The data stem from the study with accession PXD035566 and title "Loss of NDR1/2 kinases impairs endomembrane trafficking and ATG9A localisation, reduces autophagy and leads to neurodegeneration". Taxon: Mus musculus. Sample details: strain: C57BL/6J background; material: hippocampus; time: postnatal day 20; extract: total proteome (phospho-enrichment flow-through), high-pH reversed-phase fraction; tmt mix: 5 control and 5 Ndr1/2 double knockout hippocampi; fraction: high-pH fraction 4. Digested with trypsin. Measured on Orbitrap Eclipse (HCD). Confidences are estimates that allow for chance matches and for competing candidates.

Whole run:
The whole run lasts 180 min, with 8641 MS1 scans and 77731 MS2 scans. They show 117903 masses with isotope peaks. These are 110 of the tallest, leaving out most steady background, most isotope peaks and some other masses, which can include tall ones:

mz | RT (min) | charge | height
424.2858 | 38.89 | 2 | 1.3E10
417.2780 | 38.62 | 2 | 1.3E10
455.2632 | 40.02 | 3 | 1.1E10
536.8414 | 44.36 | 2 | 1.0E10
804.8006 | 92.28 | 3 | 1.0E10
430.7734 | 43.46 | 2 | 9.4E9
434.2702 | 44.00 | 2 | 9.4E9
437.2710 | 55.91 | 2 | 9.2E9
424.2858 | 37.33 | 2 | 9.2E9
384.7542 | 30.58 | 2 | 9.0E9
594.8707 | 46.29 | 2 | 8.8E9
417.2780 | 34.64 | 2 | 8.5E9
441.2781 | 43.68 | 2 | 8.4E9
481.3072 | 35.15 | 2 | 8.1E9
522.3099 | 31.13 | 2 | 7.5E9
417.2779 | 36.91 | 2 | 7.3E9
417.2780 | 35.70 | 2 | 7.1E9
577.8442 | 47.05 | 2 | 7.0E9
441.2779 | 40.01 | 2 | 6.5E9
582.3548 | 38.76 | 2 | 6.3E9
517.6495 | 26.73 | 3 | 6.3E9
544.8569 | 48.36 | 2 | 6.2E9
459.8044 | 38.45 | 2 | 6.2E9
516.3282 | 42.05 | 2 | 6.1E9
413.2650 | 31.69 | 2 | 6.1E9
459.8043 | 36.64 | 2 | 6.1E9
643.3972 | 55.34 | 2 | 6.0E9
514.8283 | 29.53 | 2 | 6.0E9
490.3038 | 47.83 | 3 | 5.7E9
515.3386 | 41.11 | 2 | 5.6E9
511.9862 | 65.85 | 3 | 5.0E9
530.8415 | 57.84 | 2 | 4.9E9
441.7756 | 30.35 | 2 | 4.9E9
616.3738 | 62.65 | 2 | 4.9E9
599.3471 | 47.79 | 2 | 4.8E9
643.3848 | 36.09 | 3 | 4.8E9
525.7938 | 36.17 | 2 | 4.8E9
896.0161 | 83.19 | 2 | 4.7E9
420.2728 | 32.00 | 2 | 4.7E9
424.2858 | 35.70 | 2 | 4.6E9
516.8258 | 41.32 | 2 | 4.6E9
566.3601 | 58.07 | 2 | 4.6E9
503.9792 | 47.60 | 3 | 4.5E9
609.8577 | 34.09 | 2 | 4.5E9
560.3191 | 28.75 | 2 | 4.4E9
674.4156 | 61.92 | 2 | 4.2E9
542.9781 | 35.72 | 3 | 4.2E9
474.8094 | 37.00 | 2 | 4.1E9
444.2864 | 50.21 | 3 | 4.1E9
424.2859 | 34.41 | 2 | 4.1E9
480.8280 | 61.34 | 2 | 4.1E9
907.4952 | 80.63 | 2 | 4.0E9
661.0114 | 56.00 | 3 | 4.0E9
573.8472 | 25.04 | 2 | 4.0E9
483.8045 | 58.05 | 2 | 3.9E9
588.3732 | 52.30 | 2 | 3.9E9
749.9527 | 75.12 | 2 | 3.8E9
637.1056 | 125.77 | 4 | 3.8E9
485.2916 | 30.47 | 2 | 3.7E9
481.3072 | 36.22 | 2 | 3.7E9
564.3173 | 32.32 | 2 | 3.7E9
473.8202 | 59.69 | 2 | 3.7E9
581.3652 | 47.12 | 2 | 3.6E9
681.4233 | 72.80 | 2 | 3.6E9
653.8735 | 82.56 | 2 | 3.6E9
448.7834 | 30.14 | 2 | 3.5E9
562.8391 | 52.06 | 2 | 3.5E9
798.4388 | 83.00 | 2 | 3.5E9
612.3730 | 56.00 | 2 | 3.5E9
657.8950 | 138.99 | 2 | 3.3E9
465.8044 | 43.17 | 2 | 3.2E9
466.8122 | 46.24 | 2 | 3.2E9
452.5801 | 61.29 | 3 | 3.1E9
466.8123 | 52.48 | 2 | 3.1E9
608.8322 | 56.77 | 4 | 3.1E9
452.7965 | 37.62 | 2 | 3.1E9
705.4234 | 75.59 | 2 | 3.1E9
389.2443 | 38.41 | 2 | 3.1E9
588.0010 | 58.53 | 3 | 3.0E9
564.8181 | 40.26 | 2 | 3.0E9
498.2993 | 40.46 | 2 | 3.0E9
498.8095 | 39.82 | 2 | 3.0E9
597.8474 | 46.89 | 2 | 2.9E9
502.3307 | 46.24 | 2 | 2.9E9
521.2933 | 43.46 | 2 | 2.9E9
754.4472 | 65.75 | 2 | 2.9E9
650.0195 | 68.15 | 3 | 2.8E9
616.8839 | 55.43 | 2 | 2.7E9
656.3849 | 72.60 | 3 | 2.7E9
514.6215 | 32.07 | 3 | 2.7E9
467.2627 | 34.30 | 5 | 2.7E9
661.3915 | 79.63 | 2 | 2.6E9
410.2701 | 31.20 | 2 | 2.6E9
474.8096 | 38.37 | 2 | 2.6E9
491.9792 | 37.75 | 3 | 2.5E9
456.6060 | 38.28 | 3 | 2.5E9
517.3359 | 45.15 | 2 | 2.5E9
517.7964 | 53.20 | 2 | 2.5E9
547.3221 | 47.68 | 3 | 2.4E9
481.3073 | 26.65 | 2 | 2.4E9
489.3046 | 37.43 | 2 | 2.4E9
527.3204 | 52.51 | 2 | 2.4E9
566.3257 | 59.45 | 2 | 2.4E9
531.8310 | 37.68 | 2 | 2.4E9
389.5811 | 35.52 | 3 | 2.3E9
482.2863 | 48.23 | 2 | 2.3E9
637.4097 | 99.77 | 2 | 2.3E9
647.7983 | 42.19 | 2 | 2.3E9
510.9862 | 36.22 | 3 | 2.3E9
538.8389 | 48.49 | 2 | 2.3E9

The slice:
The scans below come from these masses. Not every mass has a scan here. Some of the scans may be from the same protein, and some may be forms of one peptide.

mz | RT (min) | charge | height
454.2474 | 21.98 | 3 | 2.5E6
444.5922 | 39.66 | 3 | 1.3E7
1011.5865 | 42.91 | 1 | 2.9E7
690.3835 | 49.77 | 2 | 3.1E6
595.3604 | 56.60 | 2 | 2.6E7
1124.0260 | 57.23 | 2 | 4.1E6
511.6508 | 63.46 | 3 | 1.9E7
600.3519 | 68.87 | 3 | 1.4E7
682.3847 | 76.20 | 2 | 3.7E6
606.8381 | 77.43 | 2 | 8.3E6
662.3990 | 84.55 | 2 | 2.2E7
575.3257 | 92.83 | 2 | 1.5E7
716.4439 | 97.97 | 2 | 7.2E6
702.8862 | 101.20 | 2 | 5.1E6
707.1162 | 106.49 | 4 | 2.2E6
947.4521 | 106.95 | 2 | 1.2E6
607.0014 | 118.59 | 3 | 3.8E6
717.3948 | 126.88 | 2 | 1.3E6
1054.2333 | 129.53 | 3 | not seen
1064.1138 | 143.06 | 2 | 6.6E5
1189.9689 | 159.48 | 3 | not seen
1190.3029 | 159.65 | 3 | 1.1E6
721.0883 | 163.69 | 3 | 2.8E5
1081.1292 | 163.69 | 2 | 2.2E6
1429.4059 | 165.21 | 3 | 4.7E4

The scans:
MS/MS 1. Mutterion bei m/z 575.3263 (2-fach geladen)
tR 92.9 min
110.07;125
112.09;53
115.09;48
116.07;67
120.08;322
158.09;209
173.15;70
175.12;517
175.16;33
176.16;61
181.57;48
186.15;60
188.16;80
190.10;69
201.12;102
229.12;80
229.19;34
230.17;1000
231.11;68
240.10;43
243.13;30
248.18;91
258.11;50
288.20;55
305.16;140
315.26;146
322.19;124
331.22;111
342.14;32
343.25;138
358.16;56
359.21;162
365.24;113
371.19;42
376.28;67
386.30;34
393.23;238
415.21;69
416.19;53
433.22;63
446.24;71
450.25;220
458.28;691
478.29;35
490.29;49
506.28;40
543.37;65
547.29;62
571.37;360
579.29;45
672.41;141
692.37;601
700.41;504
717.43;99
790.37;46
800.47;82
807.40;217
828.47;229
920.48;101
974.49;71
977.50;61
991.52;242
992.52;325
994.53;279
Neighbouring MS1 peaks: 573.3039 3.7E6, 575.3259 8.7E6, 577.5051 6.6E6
Matched peaks:
175.12 y1
322.19 y2
450.25 y3
579.29 y4
692.37 y5
807.40 y6
343.25 b1
458.28 b2
571.37 b3
700.41 b4
828.47 b5
158.09 y1-NH3
305.16 y2-NH3
433.22 y3-NH3
790.37 y6-NH3
315.26 a1
543.37 a3
672.41 a4
800.47 a5
201.12 int(DL-CO)
229.12 int(DL)
240.10 int(EQ-H2O)
243.13 int(LE)
258.11 int(EQ)
358.16 int(DLE)
371.19 int(LEQ)
112.09 R-NH3 immonium
120.08 F immonium
230.17 intact tag
Sequence: (tmt)-IDLEQFR
Match probability: 85%
Also possible: (tmt)-IDIEQFR 15%
Source protein: GTP-binding protein Rit2 (Rit2, P70425) (or a close relative)

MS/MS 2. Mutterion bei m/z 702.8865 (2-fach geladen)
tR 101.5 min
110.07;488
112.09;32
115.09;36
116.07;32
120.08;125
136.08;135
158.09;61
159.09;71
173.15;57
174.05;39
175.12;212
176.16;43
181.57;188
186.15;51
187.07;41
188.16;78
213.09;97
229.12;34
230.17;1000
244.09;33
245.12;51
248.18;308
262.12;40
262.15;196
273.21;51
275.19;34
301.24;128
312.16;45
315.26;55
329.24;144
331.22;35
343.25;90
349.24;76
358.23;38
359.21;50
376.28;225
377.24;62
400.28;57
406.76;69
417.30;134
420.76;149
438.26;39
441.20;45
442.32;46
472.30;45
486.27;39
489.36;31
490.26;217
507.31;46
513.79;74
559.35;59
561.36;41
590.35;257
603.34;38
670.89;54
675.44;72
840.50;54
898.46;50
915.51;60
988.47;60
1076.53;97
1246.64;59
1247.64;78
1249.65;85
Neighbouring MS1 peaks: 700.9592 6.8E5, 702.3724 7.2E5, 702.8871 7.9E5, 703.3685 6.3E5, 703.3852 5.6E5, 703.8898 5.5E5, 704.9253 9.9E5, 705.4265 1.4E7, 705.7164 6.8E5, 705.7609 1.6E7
Matched peaks:
175.12 y1
262.15 y2
490.26 y4
1076.53 y9
329.24 b1
400.28 b2
590.35 b3
915.51 b6
158.09 y1-NH3
245.12 y2-NH3
988.47 y8-NH3
301.24 a1
312.16 int(PDV)
441.20 int(PDVE)
112.09 R-NH3 immonium
159.09 W immonium
230.17 intact tag
Sequence: (tmt)-VAW(kyn)IPDVESR
Match probability: 90%
Source protein: Secretogranin-2 (Scg2, Q03517)

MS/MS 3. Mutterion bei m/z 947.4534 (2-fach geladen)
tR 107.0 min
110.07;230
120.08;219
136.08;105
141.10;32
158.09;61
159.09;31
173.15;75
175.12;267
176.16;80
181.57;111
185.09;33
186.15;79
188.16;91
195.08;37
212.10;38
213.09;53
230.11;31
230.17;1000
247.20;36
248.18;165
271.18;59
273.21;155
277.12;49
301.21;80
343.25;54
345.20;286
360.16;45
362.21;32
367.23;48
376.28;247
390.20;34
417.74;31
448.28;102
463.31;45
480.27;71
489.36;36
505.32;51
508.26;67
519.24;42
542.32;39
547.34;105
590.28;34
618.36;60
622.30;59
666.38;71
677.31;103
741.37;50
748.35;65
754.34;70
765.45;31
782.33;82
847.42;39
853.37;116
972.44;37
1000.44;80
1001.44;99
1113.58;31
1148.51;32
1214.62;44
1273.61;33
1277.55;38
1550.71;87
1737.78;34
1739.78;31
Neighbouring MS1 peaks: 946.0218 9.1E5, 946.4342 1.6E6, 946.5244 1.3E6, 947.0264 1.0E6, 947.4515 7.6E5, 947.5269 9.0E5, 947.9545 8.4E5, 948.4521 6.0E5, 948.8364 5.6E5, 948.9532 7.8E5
Matched peaks:
175.12 y1
618.36 y6
345.20 b1
508.26 b2
622.30 b3
782.33 b4
853.37 b5
1000.44 b6
158.09 y1-NH3
271.18 y2-NH3
480.27 a2
754.34 a4
972.44 a6
212.10 int(SAA-H2O)
230.11 int(SAA)
120.08 F immonium
136.08 Y immonium
230.17 intact tag
1001.44 b6 M+1
Sequence: (tmt)-DYNC(cam)AFFETSAALR
Match probability: 99%
Source protein: GTP-binding protein Rit2 (Rit2, P70425)

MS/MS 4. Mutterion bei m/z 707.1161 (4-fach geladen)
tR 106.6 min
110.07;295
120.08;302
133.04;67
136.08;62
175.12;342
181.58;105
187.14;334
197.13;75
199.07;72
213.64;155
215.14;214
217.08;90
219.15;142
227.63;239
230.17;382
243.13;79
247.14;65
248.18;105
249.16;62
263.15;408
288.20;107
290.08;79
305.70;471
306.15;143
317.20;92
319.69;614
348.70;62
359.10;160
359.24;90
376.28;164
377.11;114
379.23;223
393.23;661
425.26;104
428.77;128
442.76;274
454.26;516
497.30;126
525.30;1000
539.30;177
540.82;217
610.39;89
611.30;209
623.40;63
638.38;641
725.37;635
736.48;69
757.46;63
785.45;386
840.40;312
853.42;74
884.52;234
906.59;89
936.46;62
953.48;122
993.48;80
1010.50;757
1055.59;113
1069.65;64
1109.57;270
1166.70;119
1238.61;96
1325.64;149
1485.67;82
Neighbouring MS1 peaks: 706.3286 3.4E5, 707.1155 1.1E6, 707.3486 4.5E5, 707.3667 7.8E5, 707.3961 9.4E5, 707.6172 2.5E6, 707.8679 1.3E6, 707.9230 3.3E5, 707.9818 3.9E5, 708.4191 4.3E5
Matched peaks:
175.12 y1
288.20 y2
425.26 y3
539.30 y4
725.37 y6
840.40 y7
953.48 y8
1010.50 y9
1109.57 y10
1238.61 y11
1325.64 y12
1485.67 y13
317.20 b1
454.26 b2
227.63 b2^2
525.30 b3
263.15 b3^2
638.38 b4
319.69 b4^2
785.45 b5
393.23 b5^2
884.52 b6
442.76 b6^2
936.46 y8-NH3
993.48 y9-NH3
611.30 y11-NH3^2
540.82 b8-H2O^2
497.30 a3
610.39 a4
757.46 a5
187.14 int(IT-CO)
197.13 int(IT-H2O)
199.07 int(SE-H2O)
215.14 int(IT)
217.08 int(SE)
219.15 int(FV-CO)
243.13 int(IE)
247.14 int(FV)
290.08 int(EC(cam))
359.10 int(EC(cam)S-H2O)
377.11 int(EC(cam)S)
110.07 H immonium
120.08 F immonium
133.04 C(cam) immonium
230.17 intact tag
Sequence: (tmt)-SHAIFVITIEC(cam)SEVGLDGENHIR
Match probability: 99%
Source protein: Kinesin-like protein KIF3B (Kif3b, Q61771)

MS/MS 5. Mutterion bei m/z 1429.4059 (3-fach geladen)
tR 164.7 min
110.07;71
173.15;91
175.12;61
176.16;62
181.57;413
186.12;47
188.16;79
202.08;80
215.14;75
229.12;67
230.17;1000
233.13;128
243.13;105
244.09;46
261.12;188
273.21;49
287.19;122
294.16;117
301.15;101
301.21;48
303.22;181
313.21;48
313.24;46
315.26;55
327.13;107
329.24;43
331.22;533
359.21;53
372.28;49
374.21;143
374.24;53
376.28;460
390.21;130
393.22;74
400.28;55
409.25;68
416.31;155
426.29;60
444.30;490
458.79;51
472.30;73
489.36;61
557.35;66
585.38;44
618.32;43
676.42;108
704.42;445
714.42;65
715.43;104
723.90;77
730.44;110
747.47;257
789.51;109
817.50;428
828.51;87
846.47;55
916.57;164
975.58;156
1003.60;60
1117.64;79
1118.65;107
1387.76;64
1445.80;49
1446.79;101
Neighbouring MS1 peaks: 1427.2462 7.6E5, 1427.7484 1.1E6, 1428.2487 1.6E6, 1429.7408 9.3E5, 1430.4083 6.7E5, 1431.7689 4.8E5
Matched peaks:
376.28 y1
747.47 y4
374.24 y4^2
975.58 y6
1445.80 y11
331.22 b1
444.30 b2
704.42 b4
817.50 b5
916.57 b6
1003.60 b7
1117.64 b8
730.44 y4-NH3
426.29 b2-H2O
303.22 a1
416.31 a2
676.42 a4
789.51 a5
202.08 int(SN)
215.14 int(IE-CO)
229.12 int(LD)
233.13 int(PY-CO)
243.13 int(IE)
244.09 int(DQ)
261.12 int(PY)
301.15 int(VSN)
327.13 int(DPN)
374.21 int(LPY)
230.17 intact tag
1118.65 b8 M+1
Sequence: (tmt)-TLPYLVSNVIELLDVDPNDQEEDGANIDLDSQRK(tmt)
Match probability: 90%
Source protein: 26S proteasome regulatory subunit 6A (Psmc3, O88685)

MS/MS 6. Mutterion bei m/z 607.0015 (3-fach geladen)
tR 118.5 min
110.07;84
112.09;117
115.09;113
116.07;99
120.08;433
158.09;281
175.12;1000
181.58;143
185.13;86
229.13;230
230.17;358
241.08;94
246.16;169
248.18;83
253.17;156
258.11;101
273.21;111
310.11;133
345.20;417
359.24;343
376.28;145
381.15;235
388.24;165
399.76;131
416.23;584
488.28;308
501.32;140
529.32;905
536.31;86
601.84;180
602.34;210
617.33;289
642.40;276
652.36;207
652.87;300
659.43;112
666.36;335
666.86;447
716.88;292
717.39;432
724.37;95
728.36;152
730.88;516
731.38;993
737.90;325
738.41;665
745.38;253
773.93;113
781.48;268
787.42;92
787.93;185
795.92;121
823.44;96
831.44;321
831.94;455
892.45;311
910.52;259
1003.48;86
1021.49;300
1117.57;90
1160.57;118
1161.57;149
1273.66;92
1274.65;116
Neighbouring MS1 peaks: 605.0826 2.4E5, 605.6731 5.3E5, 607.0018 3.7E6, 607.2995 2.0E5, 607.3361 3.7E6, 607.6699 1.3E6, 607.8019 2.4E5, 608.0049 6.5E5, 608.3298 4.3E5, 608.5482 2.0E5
Matched peaks:
175.12 y1
246.16 y2
359.24 y3
488.28 y4
617.33 y5
745.38 y6
892.45 y7
1021.49 y8
737.90 y12^2
345.20 b1
416.23 b2
529.32 b3
642.40 b4
399.76 b5^2
601.84 b8^2
666.36 b9^2
730.88 b10^2
787.42 b11^2
158.09 y1-NH3
229.13 y2-NH3
728.36 y6-NH3
1003.48 y8-H2O
1160.57 y9-NH3
1273.66 y10-NH3
781.48 b5-NH3
910.52 b6-NH3
388.24 a2
501.32 a3
185.13 int(AL)
258.11 int(QE)
112.09 R-NH3 immonium
120.08 F immonium
230.17 intact tag
602.34 b8^2 M+1
666.86 b9^2 M+1
1161.57 y9-NH3 M+1
1274.65 y10-NH3 M+1
Sequence: (tmt)-DALLREFQEEIAR
Match probability: 99%
Source protein: Kinesin-like protein KIF3B (Kif3b, Q61771)

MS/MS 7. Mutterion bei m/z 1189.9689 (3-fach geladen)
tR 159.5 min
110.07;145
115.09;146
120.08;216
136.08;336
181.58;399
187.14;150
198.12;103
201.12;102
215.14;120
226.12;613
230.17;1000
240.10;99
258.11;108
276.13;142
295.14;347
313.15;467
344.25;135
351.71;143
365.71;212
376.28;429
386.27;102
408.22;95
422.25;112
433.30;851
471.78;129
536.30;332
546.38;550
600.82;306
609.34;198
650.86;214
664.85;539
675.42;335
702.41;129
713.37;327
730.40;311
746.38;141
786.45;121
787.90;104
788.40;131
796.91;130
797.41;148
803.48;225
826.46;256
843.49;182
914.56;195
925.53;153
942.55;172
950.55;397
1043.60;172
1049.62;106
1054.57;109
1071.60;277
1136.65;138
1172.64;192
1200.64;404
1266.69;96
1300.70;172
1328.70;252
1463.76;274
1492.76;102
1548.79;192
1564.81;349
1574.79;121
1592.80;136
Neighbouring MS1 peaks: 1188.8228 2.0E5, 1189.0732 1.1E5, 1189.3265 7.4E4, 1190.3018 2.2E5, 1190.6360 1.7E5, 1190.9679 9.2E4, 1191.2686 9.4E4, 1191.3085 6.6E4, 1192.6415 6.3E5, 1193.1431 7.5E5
Matched peaks:
376.28 y1
433.30 y2
546.38 y3
675.42 y4
803.48 y5
950.55 y6
1049.62 y7
1136.65 y8
386.27 b1
730.40 b4
365.71 b4^2
843.49 b5
422.25 b5^2
942.55 b6
471.78 b6^2
1071.60 b7
536.30 b7^2
1200.64 b8
600.82 b8^2
1328.70 b9
664.85 b9^2
746.38 b10^2
1592.80 b11
796.91 b11^2
786.45 y5-NH3
713.37 b4-NH3
826.46 b5-NH3
925.53 b6-NH3
1054.57 b7-NH3
1574.79 b11-H2O
787.90 b11-H2O^2
702.41 a4
914.56 a6
1043.60 a7
1172.64 a8
1300.70 a9
1564.81 a11
187.14 int(TL-CO)
198.12 int(PQ-CO)
201.12 int(SL)
215.14 int(TL)
226.12 int(PQ)
240.10 int(EQ-H2O)
258.11 int(EQ)
276.13 int(FQ)
295.14 int(PQS-H2O)
313.15 int(PQS)
120.08 F immonium
136.08 Y immonium
230.17 intact tag
788.40 b11-H2O^2 M+1
797.41 b11^2 M+1
Sequence: (tmt)-RTNEIVEEQYTPQSLATLESVFQELGK(tmt)
Match probability: 99%
Source protein: Secretogranin-2 (Scg2, Q03517)

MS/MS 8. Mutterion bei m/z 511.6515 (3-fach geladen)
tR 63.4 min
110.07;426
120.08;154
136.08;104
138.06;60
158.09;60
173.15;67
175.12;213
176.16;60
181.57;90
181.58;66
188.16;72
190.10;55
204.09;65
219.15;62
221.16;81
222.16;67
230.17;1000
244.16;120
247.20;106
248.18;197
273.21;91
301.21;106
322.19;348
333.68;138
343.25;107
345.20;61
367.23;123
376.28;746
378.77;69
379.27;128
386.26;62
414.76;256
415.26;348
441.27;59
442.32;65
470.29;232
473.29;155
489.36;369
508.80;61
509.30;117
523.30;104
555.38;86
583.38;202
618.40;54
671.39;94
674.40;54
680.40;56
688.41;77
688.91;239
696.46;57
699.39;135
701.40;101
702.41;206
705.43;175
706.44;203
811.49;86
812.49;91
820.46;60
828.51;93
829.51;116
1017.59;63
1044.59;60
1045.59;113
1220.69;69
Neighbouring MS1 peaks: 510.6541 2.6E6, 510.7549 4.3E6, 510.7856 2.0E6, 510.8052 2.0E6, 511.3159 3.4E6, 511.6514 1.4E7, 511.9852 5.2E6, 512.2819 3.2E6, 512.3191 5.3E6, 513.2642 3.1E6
Matched peaks:
376.28 y1
489.36 y2
618.40 y3
705.43 y4
820.46 y5
244.16 b2^2
828.51 b5
414.76 b5^2
1044.59 b7
688.41 y4-NH3
470.29 b2-NH3
583.38 b3-NH3
696.46 b4-NH3
811.49 b5-NH3
230.17 intact tag
Sequence: (tmt)-TRLLDSEIK(tmt)
Match probability: 99%
Source protein: 26S proteasome regulatory subunit 6A (Psmc3, O88685)

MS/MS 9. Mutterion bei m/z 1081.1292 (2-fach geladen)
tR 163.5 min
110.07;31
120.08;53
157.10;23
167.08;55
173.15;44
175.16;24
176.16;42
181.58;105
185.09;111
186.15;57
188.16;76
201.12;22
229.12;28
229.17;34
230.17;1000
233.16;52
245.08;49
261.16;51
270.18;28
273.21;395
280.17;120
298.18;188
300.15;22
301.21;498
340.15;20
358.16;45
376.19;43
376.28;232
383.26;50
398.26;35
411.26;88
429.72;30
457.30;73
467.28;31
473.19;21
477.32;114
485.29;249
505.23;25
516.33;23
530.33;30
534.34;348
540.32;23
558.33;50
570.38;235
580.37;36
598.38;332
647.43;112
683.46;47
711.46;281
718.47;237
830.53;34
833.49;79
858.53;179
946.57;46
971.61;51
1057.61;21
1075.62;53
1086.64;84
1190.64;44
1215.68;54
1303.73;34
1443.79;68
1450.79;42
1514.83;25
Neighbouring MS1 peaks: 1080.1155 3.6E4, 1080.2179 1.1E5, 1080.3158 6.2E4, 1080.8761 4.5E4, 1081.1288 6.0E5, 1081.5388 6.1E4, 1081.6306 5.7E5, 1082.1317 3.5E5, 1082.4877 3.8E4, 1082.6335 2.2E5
Matched peaks:
376.28 y1
477.32 y2
534.34 y3
647.43 y4
718.47 y5
833.49 y6
946.57 y7
1075.62 y8
1190.64 y9
1303.73 y10
1450.79 y11
301.21 b1
398.26 b2
485.29 b3
598.38 b4
711.46 b5
858.53 b6
971.61 b7
1086.64 b8
1215.68 b9
1443.79 b11
1514.83 b12
516.33 y3-H2O
1057.61 y8-H2O
467.28 b3-H2O
580.37 b4-H2O
273.21 a1
457.30 a3
570.38 a4
683.46 a5
830.53 a6
157.10 int(PS-CO)
167.08 int(PS-H2O)
185.09 int(PS)
201.12 int(SI)
229.12 int(ID)
233.16 int(IF-CO)
245.08 int(DE)
261.16 int(IF)
280.17 int(PSI-H2O)
298.18 int(PSI)
300.15 int(LDA)
340.15 int(IDE-H2O)
358.16 int(IDE)
376.19 int(FID)
411.26 int(PSII)
473.19 int(DELD)
505.23 int(FIDE)
558.33 int(PSIIF)
120.08 F immonium
230.17 intact tag
Sequence: (tmt)-APSIIFIDELDAIGTK(tmt)
Match probability: 99%
Source protein: 26S proteasome regulatory subunit 6A (Psmc3, O88685)

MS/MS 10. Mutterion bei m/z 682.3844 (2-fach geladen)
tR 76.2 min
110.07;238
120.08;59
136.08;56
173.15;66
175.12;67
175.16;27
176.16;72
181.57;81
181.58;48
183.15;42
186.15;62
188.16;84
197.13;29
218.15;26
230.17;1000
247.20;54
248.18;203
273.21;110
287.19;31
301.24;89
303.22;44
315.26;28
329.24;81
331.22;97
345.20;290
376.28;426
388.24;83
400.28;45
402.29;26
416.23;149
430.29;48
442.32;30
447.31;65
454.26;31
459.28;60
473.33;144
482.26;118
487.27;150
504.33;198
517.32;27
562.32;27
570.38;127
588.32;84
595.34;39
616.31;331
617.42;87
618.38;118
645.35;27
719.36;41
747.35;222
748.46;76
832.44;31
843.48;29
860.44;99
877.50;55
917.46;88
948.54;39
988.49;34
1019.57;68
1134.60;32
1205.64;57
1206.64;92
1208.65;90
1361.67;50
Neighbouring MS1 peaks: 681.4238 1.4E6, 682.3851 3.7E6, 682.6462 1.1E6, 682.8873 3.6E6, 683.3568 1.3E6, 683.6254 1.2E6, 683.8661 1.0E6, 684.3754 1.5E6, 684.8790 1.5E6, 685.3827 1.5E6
Matched peaks:
376.28 y1
447.31 y2
504.33 y3
617.42 y4
748.46 y5
877.50 y6
948.54 y7
1019.57 y8
345.20 b1
416.23 b2
487.27 b3
616.31 b4
747.35 b5
860.44 b6
917.46 b7
988.49 b8
430.29 y2-NH3
388.24 a2
459.28 a3
588.32 a4
719.36 a5
832.44 a6
230.17 intact tag
Sequence: (tmt)-DAAEMLGAK(tmt)
Match probability: 99%
Source protein: Kinesin-like protein KIF3B (Kif3b, Q61771)

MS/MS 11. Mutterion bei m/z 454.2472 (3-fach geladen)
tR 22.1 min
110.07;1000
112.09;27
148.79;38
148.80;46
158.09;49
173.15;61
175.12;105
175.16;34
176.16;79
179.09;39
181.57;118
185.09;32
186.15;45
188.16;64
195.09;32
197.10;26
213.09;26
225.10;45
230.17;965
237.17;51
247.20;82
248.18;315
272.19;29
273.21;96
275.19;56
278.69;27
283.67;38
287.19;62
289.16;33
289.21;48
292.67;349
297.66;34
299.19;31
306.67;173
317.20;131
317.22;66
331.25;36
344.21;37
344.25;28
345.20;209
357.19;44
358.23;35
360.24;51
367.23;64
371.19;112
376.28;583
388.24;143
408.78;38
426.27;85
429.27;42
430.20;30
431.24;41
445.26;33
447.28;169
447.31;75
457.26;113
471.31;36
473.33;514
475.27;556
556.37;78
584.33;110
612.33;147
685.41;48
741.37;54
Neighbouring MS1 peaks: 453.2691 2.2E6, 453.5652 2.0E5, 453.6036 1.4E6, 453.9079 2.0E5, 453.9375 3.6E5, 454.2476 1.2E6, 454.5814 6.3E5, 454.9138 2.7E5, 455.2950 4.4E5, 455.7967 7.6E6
Matched peaks:
376.28 y1
473.33 y2
237.17 y2^2
287.19 b1
388.24 b2
475.27 b3
612.33 b4
306.67 b4^2
741.37 b5
371.19 b5^2
556.37 y3-CH4SO
685.41 y4-CH4SO
457.26 b3-H2O
297.66 b4-H2O^2
360.24 a2
447.28 a3
584.33 a4
197.10 int(SH-CO)
225.10 int(SH)
110.07 H immonium
230.17 intact tag
Sequence: (tmt)-GTSHEM(ox)PK(tmt)
Match probability: 99%
Source protein: Kinesin-like protein KIF3B (Kif3b, Q61771)

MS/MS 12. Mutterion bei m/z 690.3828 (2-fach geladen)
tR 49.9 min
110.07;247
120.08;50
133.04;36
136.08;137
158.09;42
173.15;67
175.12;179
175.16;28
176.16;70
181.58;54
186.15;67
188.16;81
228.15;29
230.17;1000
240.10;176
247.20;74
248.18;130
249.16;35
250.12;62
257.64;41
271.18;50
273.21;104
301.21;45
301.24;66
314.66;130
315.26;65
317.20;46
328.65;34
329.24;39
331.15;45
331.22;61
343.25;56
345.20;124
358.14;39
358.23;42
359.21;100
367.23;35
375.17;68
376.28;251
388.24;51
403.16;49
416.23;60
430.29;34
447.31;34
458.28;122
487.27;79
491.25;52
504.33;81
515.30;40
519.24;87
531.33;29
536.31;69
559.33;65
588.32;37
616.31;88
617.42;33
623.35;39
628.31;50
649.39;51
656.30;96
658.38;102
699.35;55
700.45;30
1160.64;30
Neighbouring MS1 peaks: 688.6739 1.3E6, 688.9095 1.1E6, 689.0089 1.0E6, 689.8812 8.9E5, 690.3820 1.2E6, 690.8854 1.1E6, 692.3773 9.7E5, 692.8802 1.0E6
Compared with scan 10, this peptide measures about 16.00 Da heavier. The peaks in common include scan 10's b1, b2, b3, b4, y1, y2, y3 and y4.
Matched peaks:
376.28 y1
447.31 y2
504.33 y3
617.42 y4
345.20 b1
416.23 b2
487.27 b3
616.31 b4
430.29 y2-NH3
700.45 y5-CH4SO
699.35 b5-CH4SO
317.20 a1
388.24 a2
588.32 a4
658.38 prec-CH4SO^2
230.17 intact tag
Sequence: (tmt)-DAAEM(ox)LGAK(tmt)
Match probability: 99%
Source protein: Kinesin-like protein KIF3B (Kif3b, Q61771)

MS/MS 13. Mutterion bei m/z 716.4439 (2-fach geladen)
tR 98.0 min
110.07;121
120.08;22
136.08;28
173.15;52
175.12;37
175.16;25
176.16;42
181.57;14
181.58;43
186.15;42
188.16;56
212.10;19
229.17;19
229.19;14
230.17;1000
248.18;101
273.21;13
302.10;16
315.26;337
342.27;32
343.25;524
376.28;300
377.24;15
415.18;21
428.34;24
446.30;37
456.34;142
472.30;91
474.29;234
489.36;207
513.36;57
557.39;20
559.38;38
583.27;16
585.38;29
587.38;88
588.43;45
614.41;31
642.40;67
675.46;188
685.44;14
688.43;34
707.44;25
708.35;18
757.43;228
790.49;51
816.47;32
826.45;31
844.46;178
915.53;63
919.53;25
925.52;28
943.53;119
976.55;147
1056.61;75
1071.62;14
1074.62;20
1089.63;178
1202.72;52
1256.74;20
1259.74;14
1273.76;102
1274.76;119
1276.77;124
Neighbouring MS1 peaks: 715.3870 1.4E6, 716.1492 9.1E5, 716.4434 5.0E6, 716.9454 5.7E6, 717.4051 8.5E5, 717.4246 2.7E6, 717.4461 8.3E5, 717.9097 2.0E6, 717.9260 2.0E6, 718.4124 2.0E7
Matched peaks:
376.28 y1
489.36 y2
588.43 y3
675.46 y4
790.49 y5
919.53 y6
976.55 y7
1089.63 y8
343.25 b1
456.34 b2
513.36 b3
642.40 b4
757.43 b5
844.46 b6
943.53 b7
1056.61 b8
1071.62 y8-H2O
826.45 b6-H2O
925.52 b7-H2O
315.26 a1
428.34 a2
614.41 a4
816.47 a6
915.53 a7
707.44 prec-H2O^2
302.10 int(GED)
415.18 int(LGED)
230.17 intact tag
Sequence: (tmt)-ILGEDSVLK(tmt)
Match probability: 99%
Source protein: ATP-binding cassette sub-family D member 2 (Abcd2, Q61285)

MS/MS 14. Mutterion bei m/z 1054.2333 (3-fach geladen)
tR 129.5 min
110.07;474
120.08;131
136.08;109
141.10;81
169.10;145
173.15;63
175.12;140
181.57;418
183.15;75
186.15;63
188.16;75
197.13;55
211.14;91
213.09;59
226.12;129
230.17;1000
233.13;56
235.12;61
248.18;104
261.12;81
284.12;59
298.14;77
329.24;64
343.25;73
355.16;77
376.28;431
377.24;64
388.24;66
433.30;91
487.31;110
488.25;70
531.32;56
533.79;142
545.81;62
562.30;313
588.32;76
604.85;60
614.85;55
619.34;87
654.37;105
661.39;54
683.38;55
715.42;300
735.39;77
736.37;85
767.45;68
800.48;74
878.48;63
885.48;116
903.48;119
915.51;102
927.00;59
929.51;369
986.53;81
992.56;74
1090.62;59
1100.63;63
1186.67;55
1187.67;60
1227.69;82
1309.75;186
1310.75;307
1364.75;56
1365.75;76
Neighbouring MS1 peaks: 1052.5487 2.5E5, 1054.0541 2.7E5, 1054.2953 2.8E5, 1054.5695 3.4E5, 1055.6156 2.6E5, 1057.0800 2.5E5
Matched peaks:
175.12 y1
531.32 y5
885.48 y9
986.53 y10
1309.75 y13
388.24 b2
487.31 b3
715.42 b5
929.51 b7
533.79 b8^2
562.30 b9^2
226.12 int(PAG)
355.16 int(PAGE)
110.07 H immonium
230.17 intact tag
Sequence: (tmt)-GTVIDVDHGIIC(cam)ENVPIITPAGEVVASR
Match probability: 90%
Source protein: ATP-binding cassette sub-family D member 2 (Abcd2, Q61285)

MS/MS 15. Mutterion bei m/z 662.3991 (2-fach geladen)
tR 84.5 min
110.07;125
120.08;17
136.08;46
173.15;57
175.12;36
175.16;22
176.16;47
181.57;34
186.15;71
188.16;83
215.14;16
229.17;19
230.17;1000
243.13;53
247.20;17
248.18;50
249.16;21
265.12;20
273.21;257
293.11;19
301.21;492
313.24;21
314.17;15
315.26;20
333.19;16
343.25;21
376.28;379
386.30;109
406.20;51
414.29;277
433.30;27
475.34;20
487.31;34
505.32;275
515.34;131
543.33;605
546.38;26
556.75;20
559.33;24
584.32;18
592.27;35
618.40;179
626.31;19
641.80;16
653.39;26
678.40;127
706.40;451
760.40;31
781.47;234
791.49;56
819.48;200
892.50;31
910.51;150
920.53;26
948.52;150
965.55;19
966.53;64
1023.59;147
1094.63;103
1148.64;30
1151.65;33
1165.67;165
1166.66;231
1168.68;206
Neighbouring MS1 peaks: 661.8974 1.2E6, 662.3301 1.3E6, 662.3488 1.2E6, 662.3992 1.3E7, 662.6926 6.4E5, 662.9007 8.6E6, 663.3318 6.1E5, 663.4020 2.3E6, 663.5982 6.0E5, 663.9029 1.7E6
Matched peaks:
376.28 y1
505.32 y2
618.40 y3
781.47 y4
910.51 y5
1023.59 y6
301.21 b1
414.29 b2
543.33 b3
706.40 b4
819.48 b5
948.52 b6
487.31 y2-H2O
892.50 y5-H2O
273.21 a1
386.30 a2
515.34 a3
678.40 a4
791.49 a5
920.53 a6
653.39 prec-H2O^2
215.14 int(LE-CO)
243.13 int(LE)
265.12 int(EY-CO)
293.11 int(EY)
406.20 int(LEY)
136.08 Y immonium
230.17 intact tag
Sequence: (tmt)-ALEYIEK(tmt)
Match probability: 99%
Source protein: Secretogranin-2 (Scg2, Q03517)

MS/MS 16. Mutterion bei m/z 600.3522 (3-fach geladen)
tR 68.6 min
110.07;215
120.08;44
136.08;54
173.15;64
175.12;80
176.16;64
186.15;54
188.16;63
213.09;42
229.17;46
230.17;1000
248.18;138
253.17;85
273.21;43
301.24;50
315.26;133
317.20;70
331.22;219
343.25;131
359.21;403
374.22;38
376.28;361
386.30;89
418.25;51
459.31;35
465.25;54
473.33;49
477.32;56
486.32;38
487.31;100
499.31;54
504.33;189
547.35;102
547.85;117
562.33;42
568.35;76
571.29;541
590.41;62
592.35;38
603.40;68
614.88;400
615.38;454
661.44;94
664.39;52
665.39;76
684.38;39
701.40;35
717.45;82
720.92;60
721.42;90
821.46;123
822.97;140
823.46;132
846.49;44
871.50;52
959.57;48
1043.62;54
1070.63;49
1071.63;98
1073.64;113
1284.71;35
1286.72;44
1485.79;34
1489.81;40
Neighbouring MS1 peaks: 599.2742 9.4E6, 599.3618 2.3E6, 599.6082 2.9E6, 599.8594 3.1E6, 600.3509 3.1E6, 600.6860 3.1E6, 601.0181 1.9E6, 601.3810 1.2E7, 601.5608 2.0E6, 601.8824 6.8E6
Matched peaks:
376.28 y1
504.33 y2
603.40 y3
717.45 y4
846.49 y5
959.57 y6
614.88 y8^2
720.92 y10^2
359.21 b1
571.29 b3
684.38 b4
486.32 y2-H2O
487.31 y2-NH3
823.46 b5-NH3
331.22 a1
230.17 intact tag
615.38 y8^2 M+1
721.42 y10^2 M+1
Sequence: (tmt)-EPDLRLENVQK(tmt)
Match probability: 99%
Source protein: Secretogranin-2 (Scg2, Q03517)

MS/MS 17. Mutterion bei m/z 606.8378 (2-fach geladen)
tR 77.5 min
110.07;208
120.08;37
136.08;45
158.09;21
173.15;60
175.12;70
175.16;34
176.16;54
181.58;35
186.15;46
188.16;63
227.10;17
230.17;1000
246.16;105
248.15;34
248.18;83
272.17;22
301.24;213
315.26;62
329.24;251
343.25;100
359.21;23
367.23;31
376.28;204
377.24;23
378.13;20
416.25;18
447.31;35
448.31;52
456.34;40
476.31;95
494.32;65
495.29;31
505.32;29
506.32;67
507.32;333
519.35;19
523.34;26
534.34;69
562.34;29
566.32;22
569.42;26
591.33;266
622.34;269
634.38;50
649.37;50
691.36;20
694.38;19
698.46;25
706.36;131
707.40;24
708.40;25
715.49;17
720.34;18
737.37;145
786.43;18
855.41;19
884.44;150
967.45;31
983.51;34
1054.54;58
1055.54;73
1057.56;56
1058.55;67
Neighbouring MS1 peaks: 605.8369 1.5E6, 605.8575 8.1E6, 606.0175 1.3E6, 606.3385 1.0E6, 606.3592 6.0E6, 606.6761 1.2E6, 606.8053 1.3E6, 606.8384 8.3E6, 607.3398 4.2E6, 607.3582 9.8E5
Matched peaks:
175.12 y1
622.34 y4
737.37 y5
884.44 y6
329.24 b1
476.31 b2
591.33 b3
158.09 y1-NH3
720.34 y5-NH3
301.24 a1
448.31 a2
120.08 F immonium
136.08 Y immonium
230.17 intact tag
Sequence: (tmt)-VFDQYRR
Match probability: 75%
Also possible: something unlisted 25%
Source protein: Annexin A9 (Anxa9, Q9JHQ0), if the peptide is right

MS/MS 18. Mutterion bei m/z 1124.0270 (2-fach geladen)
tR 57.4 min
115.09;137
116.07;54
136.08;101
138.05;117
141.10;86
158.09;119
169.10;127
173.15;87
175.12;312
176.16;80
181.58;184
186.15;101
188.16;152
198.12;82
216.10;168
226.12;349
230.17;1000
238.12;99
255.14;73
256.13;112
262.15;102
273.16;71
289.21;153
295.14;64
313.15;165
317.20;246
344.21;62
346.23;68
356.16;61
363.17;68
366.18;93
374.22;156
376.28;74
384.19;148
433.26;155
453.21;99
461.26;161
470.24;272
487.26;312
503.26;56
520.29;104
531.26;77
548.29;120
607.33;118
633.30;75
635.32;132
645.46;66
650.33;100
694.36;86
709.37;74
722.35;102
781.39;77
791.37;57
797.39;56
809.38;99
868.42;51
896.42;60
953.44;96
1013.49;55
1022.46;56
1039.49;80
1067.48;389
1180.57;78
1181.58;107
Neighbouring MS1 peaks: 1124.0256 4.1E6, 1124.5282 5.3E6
Matched peaks:
175.12 y1
262.15 y2
487.26 y4
650.33 y5
797.39 y6
1180.57 y10
317.20 b1
374.22 b2
461.26 b3
548.29 b4
635.32 b5
722.35 b6
809.38 b7
896.42 b8
953.44 b9
1067.48 b10
158.09 y1-NH3
470.24 y4-NH3
633.30 y5-NH3
791.37 b7-H2O
289.21 a1
346.23 a2
433.26 a3
520.29 a4
607.33 a5
694.36 a6
781.39 a7
868.42 a8
1039.49 a10
141.10 int(PA-CO)
169.10 int(PA)
198.12 int(PQ-CO)
216.10 int(SQ)
226.12 int(PQ)
238.12 int(PAS-H2O)
256.13 int(PAS)
295.14 int(PQS-H2O)
313.15 int(PQS)
356.16 int(SGNP)
363.17 int(SQF)
384.19 int(PASQ)
531.26 int(PASQF)
136.08 Y immonium
230.17 intact tag
1181.58 y10 M+1
Sequence: (tmt)-SGSSSSSSGNPASQFYPQSR
Match probability: 99%
Source protein: Kinesin-like protein KIF3B (Kif3b, Q61771)

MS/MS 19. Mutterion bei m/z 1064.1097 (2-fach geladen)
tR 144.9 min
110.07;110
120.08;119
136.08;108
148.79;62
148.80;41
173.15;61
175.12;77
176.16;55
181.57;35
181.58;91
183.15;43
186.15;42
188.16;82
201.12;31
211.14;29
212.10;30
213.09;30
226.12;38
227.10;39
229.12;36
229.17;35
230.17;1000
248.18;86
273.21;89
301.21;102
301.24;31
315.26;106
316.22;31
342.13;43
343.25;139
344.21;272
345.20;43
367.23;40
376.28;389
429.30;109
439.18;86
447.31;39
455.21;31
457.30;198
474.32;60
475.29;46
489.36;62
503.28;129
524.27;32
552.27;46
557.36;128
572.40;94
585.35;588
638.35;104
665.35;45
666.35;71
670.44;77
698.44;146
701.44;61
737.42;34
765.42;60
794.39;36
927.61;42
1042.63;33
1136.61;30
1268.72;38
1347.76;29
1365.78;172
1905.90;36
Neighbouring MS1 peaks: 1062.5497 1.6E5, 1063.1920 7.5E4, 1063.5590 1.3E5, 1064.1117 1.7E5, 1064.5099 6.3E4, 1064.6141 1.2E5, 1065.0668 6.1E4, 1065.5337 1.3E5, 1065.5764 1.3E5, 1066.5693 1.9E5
Matched peaks:
376.28 y1
489.36 y2
344.21 b1
457.30 b2
585.35 b3
698.44 b4
1136.61 b8
572.40 y3-CH4SO
701.44 y4-CH4SO
927.61 y6-CH4SO
1042.63 y7-CH4SO
1268.72 y9-CH4SO
1365.78 y10-CH4SO
316.22 a1
429.30 a2
557.36 a3
670.44 a4
342.13 int(PED)
439.18 int(PPED)
455.21 int(PEDL)
552.27 int(PPEDL)
665.35 int(PPEDLI)
230.17 intact tag
Sequence: (tmt)-NLQIPPEDLIEM(ox)LK(tmt)
Match probability: 99%
Source protein: Secretogranin-2 (Scg2, Q03517)

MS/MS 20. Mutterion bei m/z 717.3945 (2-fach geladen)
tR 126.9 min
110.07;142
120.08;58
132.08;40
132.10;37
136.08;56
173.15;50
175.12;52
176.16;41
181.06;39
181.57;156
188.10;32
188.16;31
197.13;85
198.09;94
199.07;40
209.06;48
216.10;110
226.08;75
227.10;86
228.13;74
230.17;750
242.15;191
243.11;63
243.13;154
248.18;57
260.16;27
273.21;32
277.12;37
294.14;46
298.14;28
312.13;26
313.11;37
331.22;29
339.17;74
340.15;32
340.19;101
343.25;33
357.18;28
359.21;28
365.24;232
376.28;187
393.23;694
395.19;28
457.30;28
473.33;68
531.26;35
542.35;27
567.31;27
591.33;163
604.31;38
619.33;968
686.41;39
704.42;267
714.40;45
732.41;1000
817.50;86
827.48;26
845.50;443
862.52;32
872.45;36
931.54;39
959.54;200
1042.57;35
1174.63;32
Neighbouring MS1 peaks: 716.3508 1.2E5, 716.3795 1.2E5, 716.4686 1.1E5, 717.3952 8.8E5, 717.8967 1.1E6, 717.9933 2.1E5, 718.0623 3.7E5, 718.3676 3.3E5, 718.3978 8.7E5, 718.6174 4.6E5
Matched peaks:
132.10 y1
260.16 y2
393.23 b1
619.33 b3
732.41 b4
845.50 b5
959.54 b6
1174.63 b8
242.15 y2-H2O
243.13 y2-NH3
357.18 y3-NH3
714.40 b4-H2O
827.48 b5-H2O
1042.57 b7-H2O
365.24 a1
591.33 a3
704.42 a4
817.50 a5
931.54 a6
188.10 int(NT-CO)
198.09 int(NT-H2O)
216.10 int(NT)
227.10 int(PE)
228.13 int(LN)
243.11 int(NQ)
340.19 int(PEL)
567.31 int(PELLN)
136.08 Y immonium
230.17 intact tag
Sequence: (tmt)-YPELLNTNQL
Match probability: 99%
Source protein: Secretogranin-2 (Scg2, Q03517)

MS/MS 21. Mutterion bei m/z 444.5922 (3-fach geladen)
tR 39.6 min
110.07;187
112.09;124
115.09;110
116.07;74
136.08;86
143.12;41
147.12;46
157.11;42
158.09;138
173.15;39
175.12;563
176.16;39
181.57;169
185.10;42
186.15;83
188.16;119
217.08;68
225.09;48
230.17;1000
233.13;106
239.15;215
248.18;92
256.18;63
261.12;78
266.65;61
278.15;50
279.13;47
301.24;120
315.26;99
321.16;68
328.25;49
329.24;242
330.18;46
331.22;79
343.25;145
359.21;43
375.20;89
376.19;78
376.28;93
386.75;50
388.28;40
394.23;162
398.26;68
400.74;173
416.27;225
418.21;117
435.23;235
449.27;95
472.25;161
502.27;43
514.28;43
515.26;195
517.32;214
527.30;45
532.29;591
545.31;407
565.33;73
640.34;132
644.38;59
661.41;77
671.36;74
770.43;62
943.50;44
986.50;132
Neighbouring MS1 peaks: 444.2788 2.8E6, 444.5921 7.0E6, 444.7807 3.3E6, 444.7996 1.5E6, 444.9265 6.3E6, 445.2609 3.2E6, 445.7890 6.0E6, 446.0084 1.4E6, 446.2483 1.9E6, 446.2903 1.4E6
Matched peaks:
175.12 y1
435.23 y3
532.29 y4
266.65 y4^2
394.23 y6^2
502.27 y8^2
329.24 b1
416.27 b2
545.31 b3
644.38 b4
400.74 b5^2
449.27 b6^2
157.11 y1-H2O
158.09 y1-NH3
321.16 y2-NH3
418.21 y3-NH3
514.28 y4-H2O
515.26 y4-NH3
671.36 y5-NH3
770.43 y6-NH3
986.50 y8-NH3
398.26 b2-H2O
527.30 b3-H2O
301.24 a1
388.28 a2
517.32 a3
217.08 int(SE)
233.13 int(PY-CO)
256.18 int(VR)
261.12 int(PY)
472.25 int(SEVR)
112.09 R-NH3 immonium
136.08 Y immonium
230.17 intact tag
Sequence: (tmt)-VSEVRPPYR
Match probability: 99%
Source protein: Purine-rich element-binding protein gamma (Purg, Q8R4E6)

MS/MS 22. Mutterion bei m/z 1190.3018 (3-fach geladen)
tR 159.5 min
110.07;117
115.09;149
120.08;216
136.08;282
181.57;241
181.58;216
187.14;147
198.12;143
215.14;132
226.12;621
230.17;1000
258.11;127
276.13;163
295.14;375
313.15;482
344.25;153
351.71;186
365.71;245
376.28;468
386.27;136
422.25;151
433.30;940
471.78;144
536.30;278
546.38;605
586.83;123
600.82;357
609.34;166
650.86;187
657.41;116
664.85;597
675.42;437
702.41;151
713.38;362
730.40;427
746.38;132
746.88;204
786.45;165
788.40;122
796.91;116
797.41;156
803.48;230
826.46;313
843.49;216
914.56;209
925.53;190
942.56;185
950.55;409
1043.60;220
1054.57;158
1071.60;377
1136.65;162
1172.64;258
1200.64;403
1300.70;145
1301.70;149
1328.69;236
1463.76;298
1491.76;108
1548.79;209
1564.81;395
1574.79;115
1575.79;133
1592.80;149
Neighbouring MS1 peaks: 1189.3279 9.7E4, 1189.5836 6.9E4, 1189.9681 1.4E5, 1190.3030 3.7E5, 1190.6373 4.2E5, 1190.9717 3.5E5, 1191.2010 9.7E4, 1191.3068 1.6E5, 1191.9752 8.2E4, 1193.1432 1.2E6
Matched peaks:
376.28 y1
433.30 y2
546.38 y3
675.42 y4
803.48 y5
950.55 y6
1136.65 y8
386.27 b1
730.40 b4
365.71 b4^2
843.49 b5
422.25 b5^2
942.56 b6
471.78 b6^2
1071.60 b7
536.30 b7^2
1200.64 b8
600.82 b8^2
1328.69 b9
664.85 b9^2
1491.76 b10
746.38 b10^2
1592.80 b11
796.91 b11^2
657.41 y4-H2O
786.45 y5-NH3
713.38 b4-NH3
826.46 b5-NH3
925.53 b6-NH3
1054.57 b7-NH3
1574.79 b11-H2O
1575.79 b11-NH3
788.40 b11-NH3^2
702.41 a4
914.56 a6
1043.60 a7
1172.64 a8
1300.70 a9
1463.76 a10
1564.81 a11
187.14 int(TL-CO)
198.12 int(PQ-CO)
215.14 int(TL)
226.12 int(PQ)
258.11 int(EQ)
276.13 int(FQ)
295.14 int(PQS-H2O)
313.15 int(PQS)
120.08 F immonium
136.08 Y immonium
230.17 intact tag
746.88 b10^2 M+1
797.41 b11^2 M+1
1301.70 a9 M+1
Sequence: (tmt)-RTNEIVEEQYTPQSLATLESVFQELGK(tmt) picked at isotope +1
Match probability: 99%
Source protein: Secretogranin-2 (Scg2, Q03517)

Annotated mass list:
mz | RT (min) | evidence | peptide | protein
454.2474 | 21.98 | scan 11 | (tmt)-GTSHEM(ox)PK(tmt) | Kif3b
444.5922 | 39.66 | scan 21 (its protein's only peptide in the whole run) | (tmt)-VSEVRPPYR | Purg (rests on one peptide)
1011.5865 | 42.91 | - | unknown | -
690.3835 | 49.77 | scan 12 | (tmt)-DAAEM(ox)LGAK(tmt) | Kif3b
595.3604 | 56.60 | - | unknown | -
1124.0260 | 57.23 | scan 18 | (tmt)-SGSSSSSSGNPASQFYPQSR | Kif3b
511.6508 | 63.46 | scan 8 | (tmt)-TRLLDSEIK(tmt) | Psmc3
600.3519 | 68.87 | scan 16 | (tmt)-EPDLRLENVQK(tmt) | Scg2
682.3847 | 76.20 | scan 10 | (tmt)-DAAEMLGAK(tmt) | Kif3b
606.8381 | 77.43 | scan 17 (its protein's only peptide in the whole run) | (tmt)-VFDQYRR (uncertain) | Anxa9, if the peptide is right (rests on one peptide)
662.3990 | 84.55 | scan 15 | (tmt)-ALEYIEK(tmt) | Scg2
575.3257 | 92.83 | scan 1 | (tmt)-IDLEQFR | Rit2 (or a close relative)
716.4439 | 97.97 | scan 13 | (tmt)-ILGEDSVLK(tmt) | Abcd2
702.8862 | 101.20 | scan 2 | (tmt)-VAW(kyn)IPDVESR | Scg2
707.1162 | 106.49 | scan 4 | (tmt)-SHAIFVITIEC(cam)SEVGLDGENHIR | Kif3b
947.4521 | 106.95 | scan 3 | (tmt)-DYNC(cam)AFFETSAALR | Rit2
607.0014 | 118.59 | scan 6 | (tmt)-DALLREFQEEIAR | Kif3b
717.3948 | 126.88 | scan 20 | (tmt)-YPELLNTNQL | Scg2
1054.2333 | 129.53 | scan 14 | (tmt)-GTVIDVDHGIIC(cam)ENVPIITPAGEVVASR | Abcd2
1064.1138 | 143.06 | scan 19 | (tmt)-NLQIPPEDLIEM(ox)LK(tmt) | Scg2
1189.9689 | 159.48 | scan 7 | (tmt)-RTNEIVEEQYTPQSLATLESVFQELGK(tmt) | Scg2
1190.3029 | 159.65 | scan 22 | (tmt)-RTNEIVEEQYTPQSLATLESVFQELGK(tmt) picked at isotope +1 | Scg2
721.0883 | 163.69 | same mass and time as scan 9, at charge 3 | (tmt)-APSIIFIDELDAIGTK(tmt) | Psmc3
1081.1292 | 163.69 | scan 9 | (tmt)-APSIIFIDELDAIGTK(tmt) | Psmc3
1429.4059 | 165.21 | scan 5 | (tmt)-TLPYLVSNVIELLDVDPNDQEEDGANIDLDSQRK(tmt) | Psmc3

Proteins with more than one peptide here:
- Scans 1 and 3: 2 peptides of GTP-binding protein Rit2 (Rit2, P70425). These scans cover residues 135-141 and 154-167 of its 217 residues. 1 of the peptides could also come from a close relative.
- Scans 2, 7, 15, 16, 19, 20 and 22: 6 peptides of Secretogranin-2 (Scg2, Q03517). These scans cover residues 39-49, 58-64, 183-209, 359-372, 483-492 and 515-524 of its 617 residues.
- Scans 4, 6, 10, 11, 12 and 18: 5 peptides of Kinesin-like protein KIF3B (Kif3b, Q61771). These scans cover residues 48-55, 215-237, 352-364, 458-466 and 723-742 of its 747 residues.
- Scans 5, 8 and 9: 3 peptides of 26S proteasome regulatory subunit 6A (Psmc3, O88685). These scans cover residues 48-56, 88-121 and 282-297 of its 442 residues.
- Scans 13 and 14: 2 peptides of ATP-binding cassette sub-family D member 2 (Abcd2, Q61285). These scans cover residues 470-497 and 724-732 of its 741 residues.